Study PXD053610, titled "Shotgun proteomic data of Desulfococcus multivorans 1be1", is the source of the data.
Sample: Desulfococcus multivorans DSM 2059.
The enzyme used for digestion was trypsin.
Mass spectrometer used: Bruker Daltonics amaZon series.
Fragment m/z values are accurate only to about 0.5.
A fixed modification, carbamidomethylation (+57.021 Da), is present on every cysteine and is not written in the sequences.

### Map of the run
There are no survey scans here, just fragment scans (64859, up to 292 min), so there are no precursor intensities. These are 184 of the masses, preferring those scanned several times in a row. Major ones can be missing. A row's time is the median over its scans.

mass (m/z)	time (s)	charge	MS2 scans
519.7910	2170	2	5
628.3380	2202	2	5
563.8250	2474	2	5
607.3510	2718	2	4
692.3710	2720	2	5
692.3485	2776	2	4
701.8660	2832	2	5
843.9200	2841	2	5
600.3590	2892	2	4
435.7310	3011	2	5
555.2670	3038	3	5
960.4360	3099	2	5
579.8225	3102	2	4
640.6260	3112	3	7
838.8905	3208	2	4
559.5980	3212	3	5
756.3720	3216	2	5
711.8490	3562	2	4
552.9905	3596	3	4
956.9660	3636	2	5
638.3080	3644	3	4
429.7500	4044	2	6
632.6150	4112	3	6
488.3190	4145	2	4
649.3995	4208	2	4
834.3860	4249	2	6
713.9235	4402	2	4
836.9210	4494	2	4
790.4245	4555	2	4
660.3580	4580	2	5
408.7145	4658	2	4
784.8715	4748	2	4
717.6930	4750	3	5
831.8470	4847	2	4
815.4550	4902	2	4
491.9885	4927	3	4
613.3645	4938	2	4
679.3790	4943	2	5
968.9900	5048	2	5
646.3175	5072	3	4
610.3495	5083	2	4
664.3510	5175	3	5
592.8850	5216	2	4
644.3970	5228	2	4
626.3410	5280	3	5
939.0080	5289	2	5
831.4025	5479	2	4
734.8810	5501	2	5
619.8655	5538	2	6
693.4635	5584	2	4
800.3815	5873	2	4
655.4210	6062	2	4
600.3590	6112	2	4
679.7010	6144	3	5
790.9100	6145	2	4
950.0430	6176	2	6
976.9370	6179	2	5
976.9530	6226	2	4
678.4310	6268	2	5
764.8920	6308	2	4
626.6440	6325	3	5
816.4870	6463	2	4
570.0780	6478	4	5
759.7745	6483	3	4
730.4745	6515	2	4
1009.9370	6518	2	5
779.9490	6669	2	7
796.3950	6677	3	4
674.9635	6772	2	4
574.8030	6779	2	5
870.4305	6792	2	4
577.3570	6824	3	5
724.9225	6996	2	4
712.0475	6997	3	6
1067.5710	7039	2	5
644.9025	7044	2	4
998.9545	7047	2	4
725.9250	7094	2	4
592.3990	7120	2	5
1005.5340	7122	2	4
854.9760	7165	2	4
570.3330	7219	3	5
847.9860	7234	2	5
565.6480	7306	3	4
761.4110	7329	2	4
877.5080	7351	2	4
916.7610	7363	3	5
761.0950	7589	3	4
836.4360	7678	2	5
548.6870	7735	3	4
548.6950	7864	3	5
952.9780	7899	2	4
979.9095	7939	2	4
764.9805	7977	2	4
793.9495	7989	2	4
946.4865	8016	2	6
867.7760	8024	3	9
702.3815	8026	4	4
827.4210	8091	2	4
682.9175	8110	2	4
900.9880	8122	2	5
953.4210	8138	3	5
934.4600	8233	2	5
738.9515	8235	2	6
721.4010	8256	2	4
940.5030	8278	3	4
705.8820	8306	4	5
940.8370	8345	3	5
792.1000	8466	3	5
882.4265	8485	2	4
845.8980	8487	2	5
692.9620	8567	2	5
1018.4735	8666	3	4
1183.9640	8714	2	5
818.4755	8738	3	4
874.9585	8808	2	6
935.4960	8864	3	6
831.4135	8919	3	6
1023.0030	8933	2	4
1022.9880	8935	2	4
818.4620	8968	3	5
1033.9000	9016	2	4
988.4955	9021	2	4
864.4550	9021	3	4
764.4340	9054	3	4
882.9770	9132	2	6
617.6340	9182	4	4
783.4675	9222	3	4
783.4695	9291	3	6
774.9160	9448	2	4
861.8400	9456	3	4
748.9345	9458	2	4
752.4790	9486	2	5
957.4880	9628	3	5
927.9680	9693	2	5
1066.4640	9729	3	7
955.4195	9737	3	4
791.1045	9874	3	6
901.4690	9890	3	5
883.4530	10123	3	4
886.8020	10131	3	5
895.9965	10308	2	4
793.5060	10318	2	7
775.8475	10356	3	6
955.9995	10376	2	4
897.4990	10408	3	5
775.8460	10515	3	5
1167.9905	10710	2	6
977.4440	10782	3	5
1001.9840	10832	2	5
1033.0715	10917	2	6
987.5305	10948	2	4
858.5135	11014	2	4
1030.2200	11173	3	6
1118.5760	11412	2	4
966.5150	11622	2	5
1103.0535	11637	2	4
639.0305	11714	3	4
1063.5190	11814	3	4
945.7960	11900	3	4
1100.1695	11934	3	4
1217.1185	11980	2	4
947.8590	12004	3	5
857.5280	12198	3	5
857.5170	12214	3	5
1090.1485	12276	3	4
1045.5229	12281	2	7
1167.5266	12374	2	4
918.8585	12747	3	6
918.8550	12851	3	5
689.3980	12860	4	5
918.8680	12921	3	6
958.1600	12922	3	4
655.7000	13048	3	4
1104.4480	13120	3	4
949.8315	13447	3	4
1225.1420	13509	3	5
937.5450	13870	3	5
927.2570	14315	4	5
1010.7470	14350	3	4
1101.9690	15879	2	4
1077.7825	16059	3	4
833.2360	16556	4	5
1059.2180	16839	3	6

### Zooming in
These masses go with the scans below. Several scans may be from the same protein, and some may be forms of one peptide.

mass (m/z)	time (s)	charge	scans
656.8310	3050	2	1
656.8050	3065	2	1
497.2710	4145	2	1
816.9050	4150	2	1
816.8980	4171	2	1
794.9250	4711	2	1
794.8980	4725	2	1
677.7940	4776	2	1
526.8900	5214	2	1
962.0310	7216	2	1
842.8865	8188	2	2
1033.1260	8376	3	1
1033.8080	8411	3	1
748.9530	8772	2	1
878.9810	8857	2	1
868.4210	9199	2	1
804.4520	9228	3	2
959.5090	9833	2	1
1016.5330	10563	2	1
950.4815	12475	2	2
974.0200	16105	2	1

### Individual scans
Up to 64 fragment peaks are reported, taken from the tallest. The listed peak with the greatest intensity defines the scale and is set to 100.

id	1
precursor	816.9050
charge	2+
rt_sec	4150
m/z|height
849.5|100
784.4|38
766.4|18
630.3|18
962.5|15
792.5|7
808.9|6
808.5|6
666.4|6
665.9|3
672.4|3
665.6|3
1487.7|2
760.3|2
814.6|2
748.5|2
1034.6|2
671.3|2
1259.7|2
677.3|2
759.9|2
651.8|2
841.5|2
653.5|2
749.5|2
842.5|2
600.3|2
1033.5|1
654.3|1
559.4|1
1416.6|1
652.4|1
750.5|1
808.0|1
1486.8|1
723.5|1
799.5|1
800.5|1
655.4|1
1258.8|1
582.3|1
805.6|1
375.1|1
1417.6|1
Shortlist:
- TSDAPQAIGPYSQAVK: almost certain
Marked peaks: y12++ (630.3), y13++ (665.6), b7 (671.3), b8-H2O or y15++ (766.4), b8 (784.4), y7 (792.5), b9 (841.5), y8 (849.5), y9 (962.5)

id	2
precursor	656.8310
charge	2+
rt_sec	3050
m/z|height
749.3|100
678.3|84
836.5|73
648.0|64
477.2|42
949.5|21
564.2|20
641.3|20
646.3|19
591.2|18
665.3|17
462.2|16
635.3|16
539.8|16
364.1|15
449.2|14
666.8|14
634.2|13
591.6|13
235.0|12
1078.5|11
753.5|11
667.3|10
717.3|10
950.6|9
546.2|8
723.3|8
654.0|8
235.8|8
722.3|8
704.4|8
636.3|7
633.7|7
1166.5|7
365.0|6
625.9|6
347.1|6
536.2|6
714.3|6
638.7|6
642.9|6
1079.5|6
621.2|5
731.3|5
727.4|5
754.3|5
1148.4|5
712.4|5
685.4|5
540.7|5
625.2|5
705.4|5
Shortlist:
- YAEISASEDTVK: almost certain
Marked peaks: b2 (235.0), b3 (364.1), a4 (449.2), y4 (462.2), b4 (477.2), a5 (536.2), y10++ (539.8), b5-H2O (546.2), b5 (564.2), y5 (591.2), b6 (635.3), b6 M+1 (636.3), precursor-H2O++ (648.0), y6 (678.3), b7-H2O (704.4), b7 (722.3), y7-H2O (731.3), y7 (749.3), y8 (836.5), y9 (949.5), y9 M+1 (950.6), y10 (1078.5), y10 M+1 (1079.5), b11-H2O (1148.4), b11 (1166.5)

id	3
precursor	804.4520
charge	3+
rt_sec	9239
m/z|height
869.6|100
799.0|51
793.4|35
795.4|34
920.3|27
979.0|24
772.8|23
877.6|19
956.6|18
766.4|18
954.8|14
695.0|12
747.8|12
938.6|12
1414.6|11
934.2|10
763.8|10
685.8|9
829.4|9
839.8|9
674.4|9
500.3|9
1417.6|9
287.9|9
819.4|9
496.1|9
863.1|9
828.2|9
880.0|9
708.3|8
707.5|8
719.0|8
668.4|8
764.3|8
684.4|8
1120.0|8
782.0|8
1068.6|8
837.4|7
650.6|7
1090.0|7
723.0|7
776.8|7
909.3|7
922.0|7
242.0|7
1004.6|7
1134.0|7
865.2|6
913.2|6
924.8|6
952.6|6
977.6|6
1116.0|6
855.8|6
Shortlist:
- TADAARAVGRLEGLAEGLSNVIAR at M+1: more likely than not
Marked peaks: b3 (287.9), y21+++ (708.3), b9-H2O (795.4), y16++ (828.2), y8 (829.4), y17++ (877.6), y18++ (913.2), b19++ (920.3), y22++ (1120.0)

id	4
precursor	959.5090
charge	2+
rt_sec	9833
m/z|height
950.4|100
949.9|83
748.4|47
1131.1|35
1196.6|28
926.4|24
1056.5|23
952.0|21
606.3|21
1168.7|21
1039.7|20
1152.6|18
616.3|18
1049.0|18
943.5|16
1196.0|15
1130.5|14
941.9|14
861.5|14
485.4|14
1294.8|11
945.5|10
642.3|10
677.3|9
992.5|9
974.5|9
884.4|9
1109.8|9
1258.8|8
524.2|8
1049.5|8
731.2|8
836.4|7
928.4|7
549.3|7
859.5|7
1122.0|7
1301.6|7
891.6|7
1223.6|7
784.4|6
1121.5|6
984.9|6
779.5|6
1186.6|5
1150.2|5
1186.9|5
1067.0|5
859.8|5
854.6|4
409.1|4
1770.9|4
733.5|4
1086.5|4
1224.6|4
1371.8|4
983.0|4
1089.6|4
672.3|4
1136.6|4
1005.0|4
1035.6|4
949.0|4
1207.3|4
Shortlist:
- QAMTNLGNILIAAGSSLDK at M+1: almost certain
Marked peaks: y5 (549.3), y6 (606.3), b6-NH3 (642.3), y7 (677.3), y8 (748.4), y17++ (859.5), y9 (861.5), b9-NH3 (926.4), b9 (943.5), precursor-H2O++ (950.4), y10 (974.5), b10 (1056.5), b11-NH3 (1152.6), b12-NH3 (1223.6), b12-NH3 M+1 (1224.6), y13 (1258.8), b13-NH3 (1294.8), y14 (1371.8), b18 (1770.9)

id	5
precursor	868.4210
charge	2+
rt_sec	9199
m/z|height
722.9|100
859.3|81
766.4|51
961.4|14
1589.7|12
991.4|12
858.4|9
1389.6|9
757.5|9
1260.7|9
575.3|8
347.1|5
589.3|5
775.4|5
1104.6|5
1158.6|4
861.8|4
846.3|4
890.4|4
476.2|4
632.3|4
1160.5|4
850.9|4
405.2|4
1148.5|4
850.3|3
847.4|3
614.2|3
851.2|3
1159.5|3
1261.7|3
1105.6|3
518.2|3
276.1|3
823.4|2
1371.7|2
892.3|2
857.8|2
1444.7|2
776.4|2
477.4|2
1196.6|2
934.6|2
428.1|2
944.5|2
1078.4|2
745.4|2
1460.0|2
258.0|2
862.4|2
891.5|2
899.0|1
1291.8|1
Shortlist:
- GFSPGGELTDWLEAEK: almost certain
Marked peaks: y2 (276.1), y3 (347.1), y4 (476.2), y5 (589.3), b7-H2O (614.2), b7 (632.3), y13++ (722.9), b8 (745.4), y6-H2O or y14-H2O++ (757.5), y14++ (766.4), y6 (775.4), y6 M+1 (776.4), b9 (846.3), precursor-H2O++ (859.3), y7 (890.4), y7 M+1 (891.5), b10 (961.4), y8 (991.4), y9 (1104.6), y9 M+1 (1105.6), b12 (1260.7), b12 M+1 (1261.7), b13-H2O (1371.7), b13 (1389.6), y13 (1444.7), b15 (1589.7)

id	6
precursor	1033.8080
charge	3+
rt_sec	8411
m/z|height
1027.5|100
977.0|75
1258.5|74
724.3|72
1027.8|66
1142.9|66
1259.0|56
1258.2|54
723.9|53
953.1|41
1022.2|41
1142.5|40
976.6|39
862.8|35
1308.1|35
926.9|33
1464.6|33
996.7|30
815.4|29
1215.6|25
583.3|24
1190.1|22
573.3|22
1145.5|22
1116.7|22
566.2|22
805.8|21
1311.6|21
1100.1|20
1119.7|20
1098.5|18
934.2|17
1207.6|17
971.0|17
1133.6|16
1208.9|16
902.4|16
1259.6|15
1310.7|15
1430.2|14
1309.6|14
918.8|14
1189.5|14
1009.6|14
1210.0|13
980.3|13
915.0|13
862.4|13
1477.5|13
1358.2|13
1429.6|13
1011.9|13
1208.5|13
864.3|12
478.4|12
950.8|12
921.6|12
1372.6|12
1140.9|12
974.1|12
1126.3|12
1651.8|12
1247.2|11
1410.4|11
Shortlist:
- GLAGGQVTMSDEVENYPGFSHISGADLSMK at M+2: more likely than not
- GLAGGQVTMSDEVEN(deam)YPGFSHISGADLSMK at M+1: less likely
The extra dalton could be deamidation or an isotope peak.
Marked peaks (first sequence): y4 (478.4), b7-NH3 (566.2), y11++ (573.3), b7 (583.3), y14++ (723.9), y15++ or y22+++ (805.8), b9 (815.4), y16++ (862.8), b10 (902.4), y25+++ (915.0), y9 (921.6), y17++ (926.9), y27+++ (953.1), y18++ or y28+++ (976.6), precursor-H2O+++ (1027.5), y20++ (1098.5), y21++ (1142.5), y11 or b22++ (1145.5), b23++ (1189.5), y22++ (1207.6), y23++ (1258.5), b26++ (1310.7), b27-H2O++ (1358.2), y14-NH3 (1429.6), y28++ (1464.6), b16 (1651.8)

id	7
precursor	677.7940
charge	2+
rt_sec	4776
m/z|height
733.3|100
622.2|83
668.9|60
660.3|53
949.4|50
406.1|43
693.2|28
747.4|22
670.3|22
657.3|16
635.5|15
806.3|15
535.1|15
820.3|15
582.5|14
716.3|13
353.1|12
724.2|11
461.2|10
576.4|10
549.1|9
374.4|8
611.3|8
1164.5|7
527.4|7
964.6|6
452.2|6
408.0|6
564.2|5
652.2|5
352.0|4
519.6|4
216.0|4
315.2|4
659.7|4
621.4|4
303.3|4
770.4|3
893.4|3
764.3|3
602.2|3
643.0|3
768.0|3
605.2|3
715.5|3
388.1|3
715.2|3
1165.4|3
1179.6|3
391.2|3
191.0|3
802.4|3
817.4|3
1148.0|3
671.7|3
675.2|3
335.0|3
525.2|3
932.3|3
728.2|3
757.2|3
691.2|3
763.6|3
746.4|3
Shortlist:
- QFDASLASESQGD: almost certain
Marked peaks: y2 (191.0), y4-H2O (388.1), b3 (391.2), y4 (406.1), y5 (535.1), b5 (549.1), y6-NH3 (605.2), y6 (622.2), precursor-H2O++ (668.9), y7-H2O (675.2), y7 (693.2), b7-NH3 (716.3), b7 (733.3), b8-H2O (802.4), y8 (806.3), b8 (820.3), y9 (893.4), b9-NH3 (932.3), b9 (949.4), b11 (1164.5), b11 M+1 (1165.4)

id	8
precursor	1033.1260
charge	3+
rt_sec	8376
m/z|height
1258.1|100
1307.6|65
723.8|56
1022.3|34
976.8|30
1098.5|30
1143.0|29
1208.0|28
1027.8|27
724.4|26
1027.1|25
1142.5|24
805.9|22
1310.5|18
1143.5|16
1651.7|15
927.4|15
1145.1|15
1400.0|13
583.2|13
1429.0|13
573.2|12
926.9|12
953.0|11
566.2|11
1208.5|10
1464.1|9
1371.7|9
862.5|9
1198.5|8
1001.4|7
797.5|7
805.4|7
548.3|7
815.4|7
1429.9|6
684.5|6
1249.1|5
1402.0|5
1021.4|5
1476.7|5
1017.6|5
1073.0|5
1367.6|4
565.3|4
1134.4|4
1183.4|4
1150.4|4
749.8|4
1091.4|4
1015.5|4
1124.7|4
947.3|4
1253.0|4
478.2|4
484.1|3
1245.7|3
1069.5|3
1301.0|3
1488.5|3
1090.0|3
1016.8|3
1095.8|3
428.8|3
Shortlist:
- GLAGGQVTMSDEVENYPGFSHISGADLSMK: almost certain
Marked peaks: y4 (478.2), b6 (484.1), b7-H2O (565.3), b7-NH3 (566.2), y11++ (573.2), b7 (583.2), b8 (684.5), y14++ (723.8), b9 (815.4), y16++ (862.5), y17++ (927.4), y27+++ (953.0), b19++ or y18++ (976.8), precursor-H2O+++ (1027.1), y20++ (1098.5), y21++ (1142.5), y22-H2O++ (1198.5), y22++ (1208.0), b24-H2O++ (1208.5), b13 (1245.7), y23-H2O++ (1249.1), b25++ (1253.0), y23++ (1258.1), y24++ (1307.6), b26++ (1310.5), y25++ (1371.7), y26++ (1400.0), y27++ (1429.0), y28++ (1464.1), b15 (1488.5), b16 (1651.7)

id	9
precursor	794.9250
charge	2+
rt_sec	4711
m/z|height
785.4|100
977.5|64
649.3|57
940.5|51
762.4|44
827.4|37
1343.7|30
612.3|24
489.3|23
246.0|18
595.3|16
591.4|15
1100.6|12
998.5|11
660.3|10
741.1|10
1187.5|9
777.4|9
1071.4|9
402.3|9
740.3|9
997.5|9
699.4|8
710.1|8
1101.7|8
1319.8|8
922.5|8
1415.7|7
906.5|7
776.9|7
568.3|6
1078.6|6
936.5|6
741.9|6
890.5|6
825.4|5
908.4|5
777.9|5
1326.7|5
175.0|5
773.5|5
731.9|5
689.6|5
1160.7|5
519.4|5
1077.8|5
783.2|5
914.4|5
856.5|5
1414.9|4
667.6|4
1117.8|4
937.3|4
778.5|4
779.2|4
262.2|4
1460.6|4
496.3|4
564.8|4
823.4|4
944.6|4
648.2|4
Shortlist:
- VAVENVSQICSGVAR: almost certain
Marked peaks: y1 (175.0), y2 (246.0), y4 (402.3), y5 (489.3), b5-NH3 (496.3), b6-NH3 (595.3), b6 (612.3), y6 (649.3), y12++ (660.3), b7 (699.4), y13++ (710.1), y7 (762.4), b8 (827.4), y8 (890.5), b9-H2O (922.5), b9 (940.5), y9 (977.5), b10 (1100.6), b10 M+1 (1101.7), b11 (1187.5), b13-NH3 (1326.7), b13 (1343.7)

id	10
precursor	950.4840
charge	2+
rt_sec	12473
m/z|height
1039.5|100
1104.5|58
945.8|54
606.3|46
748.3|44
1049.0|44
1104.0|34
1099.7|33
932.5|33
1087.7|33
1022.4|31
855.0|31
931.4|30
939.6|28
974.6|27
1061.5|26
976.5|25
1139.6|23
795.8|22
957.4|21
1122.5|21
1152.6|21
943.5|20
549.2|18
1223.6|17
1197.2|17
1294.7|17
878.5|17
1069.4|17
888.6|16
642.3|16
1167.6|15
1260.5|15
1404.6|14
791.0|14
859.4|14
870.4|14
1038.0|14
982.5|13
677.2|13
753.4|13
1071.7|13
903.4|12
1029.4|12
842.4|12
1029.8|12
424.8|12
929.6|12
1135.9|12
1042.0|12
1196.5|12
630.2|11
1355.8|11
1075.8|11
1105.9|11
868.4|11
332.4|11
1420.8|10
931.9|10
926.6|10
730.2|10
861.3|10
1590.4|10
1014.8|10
Shortlist:
- (pyro)-QAMTNLGNILIAAGSSLDK: almost certain
Marked peaks: y5 (549.2), y6 (606.3), b6 (642.3), y8 (748.3), y17++ (859.4), y9 (861.3), b9 (926.6), y10 (974.6), b10 (1039.5), y11 (1087.7), b11 (1152.6), b12 (1223.6), b13 (1294.7), b15-H2O (1420.8)

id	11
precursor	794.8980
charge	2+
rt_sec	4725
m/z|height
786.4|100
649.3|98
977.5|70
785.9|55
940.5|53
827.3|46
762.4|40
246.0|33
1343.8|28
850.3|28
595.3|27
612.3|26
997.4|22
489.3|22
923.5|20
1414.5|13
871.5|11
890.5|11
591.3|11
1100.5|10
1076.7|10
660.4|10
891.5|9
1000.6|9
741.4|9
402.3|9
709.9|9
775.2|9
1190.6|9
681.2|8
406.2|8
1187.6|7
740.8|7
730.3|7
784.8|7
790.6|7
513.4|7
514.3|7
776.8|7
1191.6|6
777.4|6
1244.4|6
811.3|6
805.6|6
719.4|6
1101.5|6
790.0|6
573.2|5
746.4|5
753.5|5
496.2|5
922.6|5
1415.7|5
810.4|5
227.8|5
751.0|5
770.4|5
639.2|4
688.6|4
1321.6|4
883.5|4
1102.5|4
Same precursor as scan 9 and at about the same time. Recurring here: scan 9's y4, y5, y6, y7, y8, y9, y12++ and y13++.
Shortlist:
- VAVENVSQICSGVAR: almost certain
Marked peaks: y2 (246.0), y4 (402.3), y5 (489.3), b5-NH3 (496.2), b5 (513.4), b6-NH3 (595.3), b6 (612.3), y6 (649.3), y12++ (660.4), y13++ (709.9), y7 (762.4), precursor-H2O++ (786.4), b8-NH3 (810.4), b8 (827.3), y8 (890.5), b9-H2O (922.6), b9-NH3 (923.5), b9 (940.5), y9 (977.5), y10 (1076.7), b10 (1100.5), b10 M+1 (1101.5), b11 (1187.6), y11 (1190.6), y11 M+1 (1191.6), b13 (1343.8)

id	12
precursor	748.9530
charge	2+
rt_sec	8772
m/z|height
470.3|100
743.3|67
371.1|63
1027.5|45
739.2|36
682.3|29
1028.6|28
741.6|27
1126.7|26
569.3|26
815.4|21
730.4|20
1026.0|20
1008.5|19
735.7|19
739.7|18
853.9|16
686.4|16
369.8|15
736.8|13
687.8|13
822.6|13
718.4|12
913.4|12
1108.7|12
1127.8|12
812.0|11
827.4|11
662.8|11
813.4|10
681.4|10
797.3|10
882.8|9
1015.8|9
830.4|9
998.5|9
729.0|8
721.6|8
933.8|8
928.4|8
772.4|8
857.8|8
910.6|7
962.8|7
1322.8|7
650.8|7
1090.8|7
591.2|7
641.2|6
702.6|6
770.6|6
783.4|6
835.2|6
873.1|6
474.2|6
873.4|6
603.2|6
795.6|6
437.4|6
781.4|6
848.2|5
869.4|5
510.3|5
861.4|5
Shortlist:
- IDEGISSILVVPVR: highly likely
Marked peaks: y3 (371.1), y4 (470.3), b5-H2O (510.3), y5 (569.3), y6 (682.3), precursor-H2O++ (739.7), y7 (795.6), b8-H2O (797.3), b8 (815.4), b9 (928.4), b10 (1027.5), b10 M+1 (1028.6), b11 (1126.7), b11 M+1 (1127.8), b13 (1322.8)

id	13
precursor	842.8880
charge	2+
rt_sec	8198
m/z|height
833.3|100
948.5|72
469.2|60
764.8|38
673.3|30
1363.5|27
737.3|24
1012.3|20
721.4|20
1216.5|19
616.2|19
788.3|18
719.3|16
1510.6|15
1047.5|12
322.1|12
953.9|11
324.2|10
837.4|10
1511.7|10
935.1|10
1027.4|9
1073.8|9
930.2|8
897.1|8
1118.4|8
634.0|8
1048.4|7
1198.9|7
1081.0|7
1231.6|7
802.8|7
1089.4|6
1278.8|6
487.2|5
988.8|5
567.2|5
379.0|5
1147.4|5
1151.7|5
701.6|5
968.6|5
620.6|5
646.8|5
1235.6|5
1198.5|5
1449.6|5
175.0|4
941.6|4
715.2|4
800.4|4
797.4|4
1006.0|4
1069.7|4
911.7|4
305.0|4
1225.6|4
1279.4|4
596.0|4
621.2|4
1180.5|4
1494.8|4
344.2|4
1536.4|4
Shortlist:
- GVSYCAVCDGFFFR: almost certain
Marked peaks: y1 (175.0), y2 (322.1), y3 (469.2), b5 (567.2), y4 (616.2), b6-NH3 (621.2), y5 (673.3), b7-H2O (719.3), y11++ (721.4), b7 (737.3), y12++ (764.8), y6 (788.3), y7 (948.5), b9 (1012.3), y8 (1047.5), y8 M+1 (1048.4), y9 (1118.4), b11-H2O (1198.5), b11 (1216.5), b12 (1363.5), b13 (1510.6), b13 M+1 (1511.7)

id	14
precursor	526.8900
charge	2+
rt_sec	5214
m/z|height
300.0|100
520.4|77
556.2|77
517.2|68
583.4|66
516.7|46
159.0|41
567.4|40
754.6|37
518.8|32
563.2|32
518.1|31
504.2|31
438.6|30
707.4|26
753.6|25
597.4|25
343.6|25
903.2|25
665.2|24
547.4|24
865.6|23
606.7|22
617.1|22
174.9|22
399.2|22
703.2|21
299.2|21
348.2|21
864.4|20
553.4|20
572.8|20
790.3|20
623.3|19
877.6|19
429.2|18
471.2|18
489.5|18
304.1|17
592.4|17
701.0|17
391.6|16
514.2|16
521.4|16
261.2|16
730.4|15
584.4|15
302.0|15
Shortlist: no confident match

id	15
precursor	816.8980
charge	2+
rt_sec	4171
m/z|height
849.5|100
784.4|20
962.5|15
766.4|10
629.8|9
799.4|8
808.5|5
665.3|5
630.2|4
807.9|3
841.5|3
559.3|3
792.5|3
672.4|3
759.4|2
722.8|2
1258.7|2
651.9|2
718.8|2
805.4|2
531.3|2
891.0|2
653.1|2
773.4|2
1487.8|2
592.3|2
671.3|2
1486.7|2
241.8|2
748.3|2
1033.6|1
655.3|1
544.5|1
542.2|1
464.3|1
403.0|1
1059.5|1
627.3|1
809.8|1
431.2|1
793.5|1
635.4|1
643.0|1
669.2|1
The same precursor as scan 1 and at about the same time. Recurring here: that scan's b7, b8, b9, y7, y8, y9 and y13++.
Shortlist:
- TSDAPQAIGPYSQAVK: almost certain
Marked peaks: y12++ (629.8), y13++ (665.3), b7 (671.3), y14++ (722.8), y15++ or b8-H2O (766.4), b8 (784.4), y7 (792.5), y7 M+1 (793.5), precursor-H2O++ (807.9), b9 (841.5), y8 (849.5), y9 (962.5), y12 (1258.7), b15 (1486.7), b15 M+1 (1487.8)

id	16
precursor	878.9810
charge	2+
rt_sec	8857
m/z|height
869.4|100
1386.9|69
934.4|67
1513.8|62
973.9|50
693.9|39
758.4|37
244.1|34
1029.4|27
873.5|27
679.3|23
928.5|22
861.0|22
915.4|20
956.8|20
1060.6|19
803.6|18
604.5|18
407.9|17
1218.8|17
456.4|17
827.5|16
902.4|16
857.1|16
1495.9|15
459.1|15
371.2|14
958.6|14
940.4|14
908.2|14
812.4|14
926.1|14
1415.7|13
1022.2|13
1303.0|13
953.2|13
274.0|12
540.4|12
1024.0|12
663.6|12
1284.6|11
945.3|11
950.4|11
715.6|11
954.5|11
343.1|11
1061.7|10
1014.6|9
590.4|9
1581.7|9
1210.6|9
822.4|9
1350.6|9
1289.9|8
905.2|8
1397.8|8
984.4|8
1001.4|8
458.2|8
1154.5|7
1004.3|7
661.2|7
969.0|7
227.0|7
Shortlist:
- IEGAPAGTSGISLFLVPK: almost certain
Marked peaks: y2-NH3 (227.0), y2 (244.1), y3 or a4 (343.1), b4 (371.2), y4 (456.4), b8-H2O (679.3), y14++ (693.9), y16++ (758.4), y7 (803.6), b11 (954.5), y9 (973.9), y10 (1060.6), y10 M+1 (1061.7), b13 (1154.5), y12 (1218.8), y13 (1289.9), y14 (1386.9), b15-NH3 (1397.8), b16-H2O (1495.9), b16 (1513.8)

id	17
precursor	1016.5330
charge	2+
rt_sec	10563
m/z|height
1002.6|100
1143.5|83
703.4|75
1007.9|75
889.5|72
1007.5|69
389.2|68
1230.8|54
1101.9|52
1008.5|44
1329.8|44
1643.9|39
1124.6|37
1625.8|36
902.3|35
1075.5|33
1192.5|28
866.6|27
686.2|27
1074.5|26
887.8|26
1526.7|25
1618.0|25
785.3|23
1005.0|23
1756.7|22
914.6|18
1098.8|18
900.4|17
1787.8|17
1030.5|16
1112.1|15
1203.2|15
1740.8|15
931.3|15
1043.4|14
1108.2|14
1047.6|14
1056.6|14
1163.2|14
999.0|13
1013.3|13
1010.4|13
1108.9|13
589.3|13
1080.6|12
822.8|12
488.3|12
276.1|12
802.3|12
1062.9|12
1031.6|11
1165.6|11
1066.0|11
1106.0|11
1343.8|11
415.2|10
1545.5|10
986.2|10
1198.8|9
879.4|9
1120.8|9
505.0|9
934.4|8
Shortlist:
- VEADCNIEVLWNTVLTR: almost certain
Marked peaks: y2 (276.1), y3 (389.2), b4 (415.2), y4 (488.3), y5 (589.3), y6 (703.4), b7-NH3 (785.3), b7 (802.3), y7 (889.5), y15++ (902.3), b8 (931.3), y8 (1002.6), precursor-H2O++ (1007.9), b9-NH3 (1013.3), b9 (1030.5), b9 M+1 (1031.6), y9 (1101.9), b10 (1143.5), y10 (1230.8), b11 (1329.8), y11 (1343.8), b13-H2O (1526.7), y13 (1618.0), b14-H2O (1625.8), b14 (1643.9), b15 (1756.7)

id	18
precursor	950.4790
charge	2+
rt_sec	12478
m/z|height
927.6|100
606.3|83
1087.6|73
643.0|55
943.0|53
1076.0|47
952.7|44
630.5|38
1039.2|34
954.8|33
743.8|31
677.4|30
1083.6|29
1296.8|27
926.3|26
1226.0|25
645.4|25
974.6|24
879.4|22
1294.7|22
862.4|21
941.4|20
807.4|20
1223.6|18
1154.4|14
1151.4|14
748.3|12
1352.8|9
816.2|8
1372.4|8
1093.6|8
The same precursor as scan 10 and at about the same time. Shared peaks include scan 10's b9, b12, b13, y6, y8, y10 and y11.
Shortlist:
- (pyro)-QAMTNLGNILIAAGSSLDK: highly likely
Marked peaks: y6 (606.3), y7 (677.4), y15++ (743.8), y8 (748.3), b9 (926.3), precursor-H2O++ (941.4), y10 (974.6), y11 (1087.6), b12 (1223.6), b13 (1294.7)

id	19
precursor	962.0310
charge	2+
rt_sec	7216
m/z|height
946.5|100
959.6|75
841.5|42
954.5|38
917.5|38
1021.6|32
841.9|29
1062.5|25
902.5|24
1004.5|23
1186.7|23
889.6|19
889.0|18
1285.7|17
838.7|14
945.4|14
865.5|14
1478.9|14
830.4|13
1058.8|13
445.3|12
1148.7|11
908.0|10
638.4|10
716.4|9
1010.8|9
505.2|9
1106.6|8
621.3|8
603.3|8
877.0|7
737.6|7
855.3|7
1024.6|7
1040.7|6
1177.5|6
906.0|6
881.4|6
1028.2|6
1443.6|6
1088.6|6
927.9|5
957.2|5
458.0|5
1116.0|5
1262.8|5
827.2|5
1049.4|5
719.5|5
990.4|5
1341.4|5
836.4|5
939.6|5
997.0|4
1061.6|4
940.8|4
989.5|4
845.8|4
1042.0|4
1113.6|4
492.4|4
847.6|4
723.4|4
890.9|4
Shortlist:
- QIPVTVVQVGPCTVAQVK: highly likely
Marked peaks: y4 (445.3), b6-NH3 (621.3), b6 (638.4), b7-H2O (719.5), b7 (737.6), y16++ (841.5), b8-H2O (847.6), b8 (865.5), y8 (902.5), y9 (959.6), b10 (1021.6), y10-H2O (1040.7), y10 (1058.8), y11 (1186.7), y12 (1285.7), b14 (1478.9)

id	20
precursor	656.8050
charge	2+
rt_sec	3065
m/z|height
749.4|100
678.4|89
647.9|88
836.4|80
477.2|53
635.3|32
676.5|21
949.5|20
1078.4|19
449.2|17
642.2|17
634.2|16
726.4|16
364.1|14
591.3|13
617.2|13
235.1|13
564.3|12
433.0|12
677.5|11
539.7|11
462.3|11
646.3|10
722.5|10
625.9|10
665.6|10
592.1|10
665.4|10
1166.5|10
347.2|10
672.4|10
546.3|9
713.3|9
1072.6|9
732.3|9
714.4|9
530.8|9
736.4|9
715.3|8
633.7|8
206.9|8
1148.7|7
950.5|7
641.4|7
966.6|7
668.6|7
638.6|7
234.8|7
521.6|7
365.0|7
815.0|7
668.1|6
Same precursor as scan 2 and at about the same time. Shared peaks include that scan's y4, y5, y6, y7, y8, y9, y10 and y10++.
Shortlist:
- YAEISASEDTVK: almost certain
Marked peaks: b2 (235.1), y3 (347.2), b3 (364.1), a4 (449.2), y4 (462.3), b4 (477.2), y10++ (539.7), b5-H2O (546.3), b5 (564.3), y5 (591.3), b6-H2O (617.2), b6 (635.3), precursor-H2O++ (647.9), y6 (678.4), b7 (722.5), y7 (749.4), y8 (836.4), y9 (949.5), y9 M+1 (950.5), b9 (966.6), y10 (1078.4), b11-H2O (1148.7), b11 (1166.5)

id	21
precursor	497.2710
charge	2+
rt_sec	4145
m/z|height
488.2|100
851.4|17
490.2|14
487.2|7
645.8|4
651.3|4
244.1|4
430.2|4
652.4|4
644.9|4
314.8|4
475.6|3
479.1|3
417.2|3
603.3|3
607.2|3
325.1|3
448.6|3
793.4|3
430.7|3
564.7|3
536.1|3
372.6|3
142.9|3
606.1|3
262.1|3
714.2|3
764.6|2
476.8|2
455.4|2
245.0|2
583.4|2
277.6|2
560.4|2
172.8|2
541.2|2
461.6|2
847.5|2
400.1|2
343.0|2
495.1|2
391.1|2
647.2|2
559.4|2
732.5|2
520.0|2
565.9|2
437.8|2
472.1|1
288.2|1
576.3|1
Shortlist:
- AASLFLEDK: almost certain
Marked peaks: b2 (142.9), y2-H2O (244.1), y2 (262.1), b4-H2O (325.1), y4-NH3 (487.2), precursor-H2O++ (488.2), b5 (490.2), b6 (603.3), y5 (651.3), y7 (851.4)

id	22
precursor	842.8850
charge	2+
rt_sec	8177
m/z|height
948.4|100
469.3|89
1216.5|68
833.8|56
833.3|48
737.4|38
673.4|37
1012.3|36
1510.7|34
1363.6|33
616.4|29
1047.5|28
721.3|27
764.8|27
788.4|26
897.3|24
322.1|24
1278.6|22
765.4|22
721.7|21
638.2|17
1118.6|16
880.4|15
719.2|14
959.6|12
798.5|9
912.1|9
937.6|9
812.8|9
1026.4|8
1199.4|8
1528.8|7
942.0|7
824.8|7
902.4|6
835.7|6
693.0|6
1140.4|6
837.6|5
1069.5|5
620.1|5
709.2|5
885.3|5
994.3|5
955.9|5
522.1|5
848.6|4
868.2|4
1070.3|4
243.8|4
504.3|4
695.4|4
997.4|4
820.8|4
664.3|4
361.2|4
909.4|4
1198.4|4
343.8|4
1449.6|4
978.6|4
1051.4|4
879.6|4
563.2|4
The same precursor as scan 13 and at about the same time. Recurring here: that scan's y4, y5, y6, y7, y8, y9, y11++ and y12++.
Shortlist:
- GVSYCAVCDGFFFR: almost certain
Marked peaks: y2 (322.1), y3 (469.3), y4 (616.4), b6 (638.2), y5 (673.4), b7-H2O (719.2), y11++ (721.3), b7 (737.4), y12++ (764.8), y6 (788.4), precursor-H2O++ (833.8), b8 (897.3), y7 (948.4), b9-H2O (994.3), b9 (1012.3), y8 (1047.5), b10-H2O (1051.4), b10 (1069.5), y9 (1118.6), b11-H2O (1198.4), b11-NH3 (1199.4), b11 (1216.5), y10 (1278.6), b12 (1363.6), b13 (1510.7)

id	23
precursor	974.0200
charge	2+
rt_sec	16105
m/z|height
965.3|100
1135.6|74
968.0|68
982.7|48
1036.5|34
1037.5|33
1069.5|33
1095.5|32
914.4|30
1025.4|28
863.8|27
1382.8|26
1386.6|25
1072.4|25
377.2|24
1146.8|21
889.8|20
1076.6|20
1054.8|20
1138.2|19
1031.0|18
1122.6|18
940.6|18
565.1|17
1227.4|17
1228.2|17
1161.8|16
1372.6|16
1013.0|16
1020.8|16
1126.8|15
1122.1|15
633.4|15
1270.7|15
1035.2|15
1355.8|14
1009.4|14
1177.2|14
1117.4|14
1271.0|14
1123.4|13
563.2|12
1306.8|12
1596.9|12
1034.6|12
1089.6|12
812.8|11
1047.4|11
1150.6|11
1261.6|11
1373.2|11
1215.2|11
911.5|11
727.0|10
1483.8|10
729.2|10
Shortlist:
- EDLLDLIVASAIETMDAK: highly likely
Marked peaks: y5 (565.1), b8 (911.5), precursor-H2O++ (965.3), b9 (982.7), y10 (1036.5), b10 (1069.5), b11-H2O (1122.6), b11-H2O M+1 (1123.4), y11 (1135.6), b13 (1382.8), b14 (1483.8), b15-H2O (1596.9)

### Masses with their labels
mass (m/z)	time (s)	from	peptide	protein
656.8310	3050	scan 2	YAEISASEDTVK	Toxic anion resistance family protein (S7TC39)
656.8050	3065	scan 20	YAEISASEDTVK	Toxic anion resistance family protein (S7TC39)
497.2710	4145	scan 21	AASLFLEDK	Putative GAF sensor protein (S7VBW4)
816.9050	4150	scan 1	TSDAPQAIGPYSQAVK	Endoribonuclease L-PSP (S7TQN4)
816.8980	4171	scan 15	TSDAPQAIGPYSQAVK	Endoribonuclease L-PSP (S7TQN4)
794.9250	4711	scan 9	VAVENVSQICSGVAR	Toxic anion resistance family protein (S7TC39)
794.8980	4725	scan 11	VAVENVSQICSGVAR	Toxic anion resistance family protein (S7TC39)
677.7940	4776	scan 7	QFDASLASESQGD	DUF2934 domain-containing protein (S7U5Z1)
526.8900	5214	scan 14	unknown	-
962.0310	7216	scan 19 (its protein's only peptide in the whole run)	QIPVTVVQVGPCTVAQVK	rplC (rests on one peptide)
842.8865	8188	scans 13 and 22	GVSYCAVCDGFFFR	Thioredoxin reductase (S7V5R9)
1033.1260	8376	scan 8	GLAGGQVTMSDEVENYPGFSHISGADLSMK	Thioredoxin reductase (S7V5R9)
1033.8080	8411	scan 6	GLAGGQVTMSDEVENYPGFSHISGADLSMK at M+2 (uncertain)	Thioredoxin reductase (S7V5R9)
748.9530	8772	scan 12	IDEGISSILVVPVR	Putative GAF sensor protein (S7VBW4)
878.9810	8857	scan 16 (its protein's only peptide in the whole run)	IEGAPAGTSGISLFLVPK	Acetyl-CoA dehydrogenase-like C-terminal domain containing protein (S7TXU9) (rests on one peptide)
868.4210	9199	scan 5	GFSPGGELTDWLEAEK	DUF2934 domain-containing protein (S7U5Z1)
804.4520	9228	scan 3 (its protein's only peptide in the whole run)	TADAARAVGRLEGLAEGLSNVIAR at M+1 (uncertain)	Acetyl-CoA dehydrogenase-like C-terminal domain containing protein (S7TXU9), if the peptide is right (rests on one peptide)
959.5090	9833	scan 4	QAMTNLGNILIAAGSSLDK at M+1	Endoribonuclease L-PSP (S7TQN4)
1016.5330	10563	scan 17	VEADCNIEVLWNTVLTR	Thioredoxin reductase (S7V5R9)
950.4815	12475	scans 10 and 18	(pyro)-QAMTNLGNILIAAGSSLDK	Endoribonuclease L-PSP (S7TQN4)
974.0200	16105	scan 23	EDLLDLIVASAIETMDAK	Putative GAF sensor protein (S7VBW4)

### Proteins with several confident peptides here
- Scans 1, 4, 10, 15 and 18: 2 peptides of Endoribonuclease L-PSP (dsmv_2628, S7TQN4). These scans cover residues 11-26 and 57-75 of its 131 residues.
- Scans 2, 9, 11 and 20: 2 peptides of Toxic anion resistance family protein (dsmv_3398, S7TC39). These scans cover residues 50-61 and 323-337 of its 413 residues.
- Scans 5 and 7: 2 peptides of DUF2934 domain-containing protein (dsmv_0972, S7U5Z1). These scans cover residues 47-75 of its 75 residues.
- Scans 6, 8, 13, 17 and 22: 3 peptides of Thioredoxin reductase (dsmv_1736, S7V5R9). These scans cover residues 38-67, 132-145 and 191-207 of its 324 residues.
- Scans 12, 21 and 23: 3 peptides of Putative GAF sensor protein (dsmv_1700, S7VBW4). These scans cover residues 25-51 and 107-120 of its 349 residues.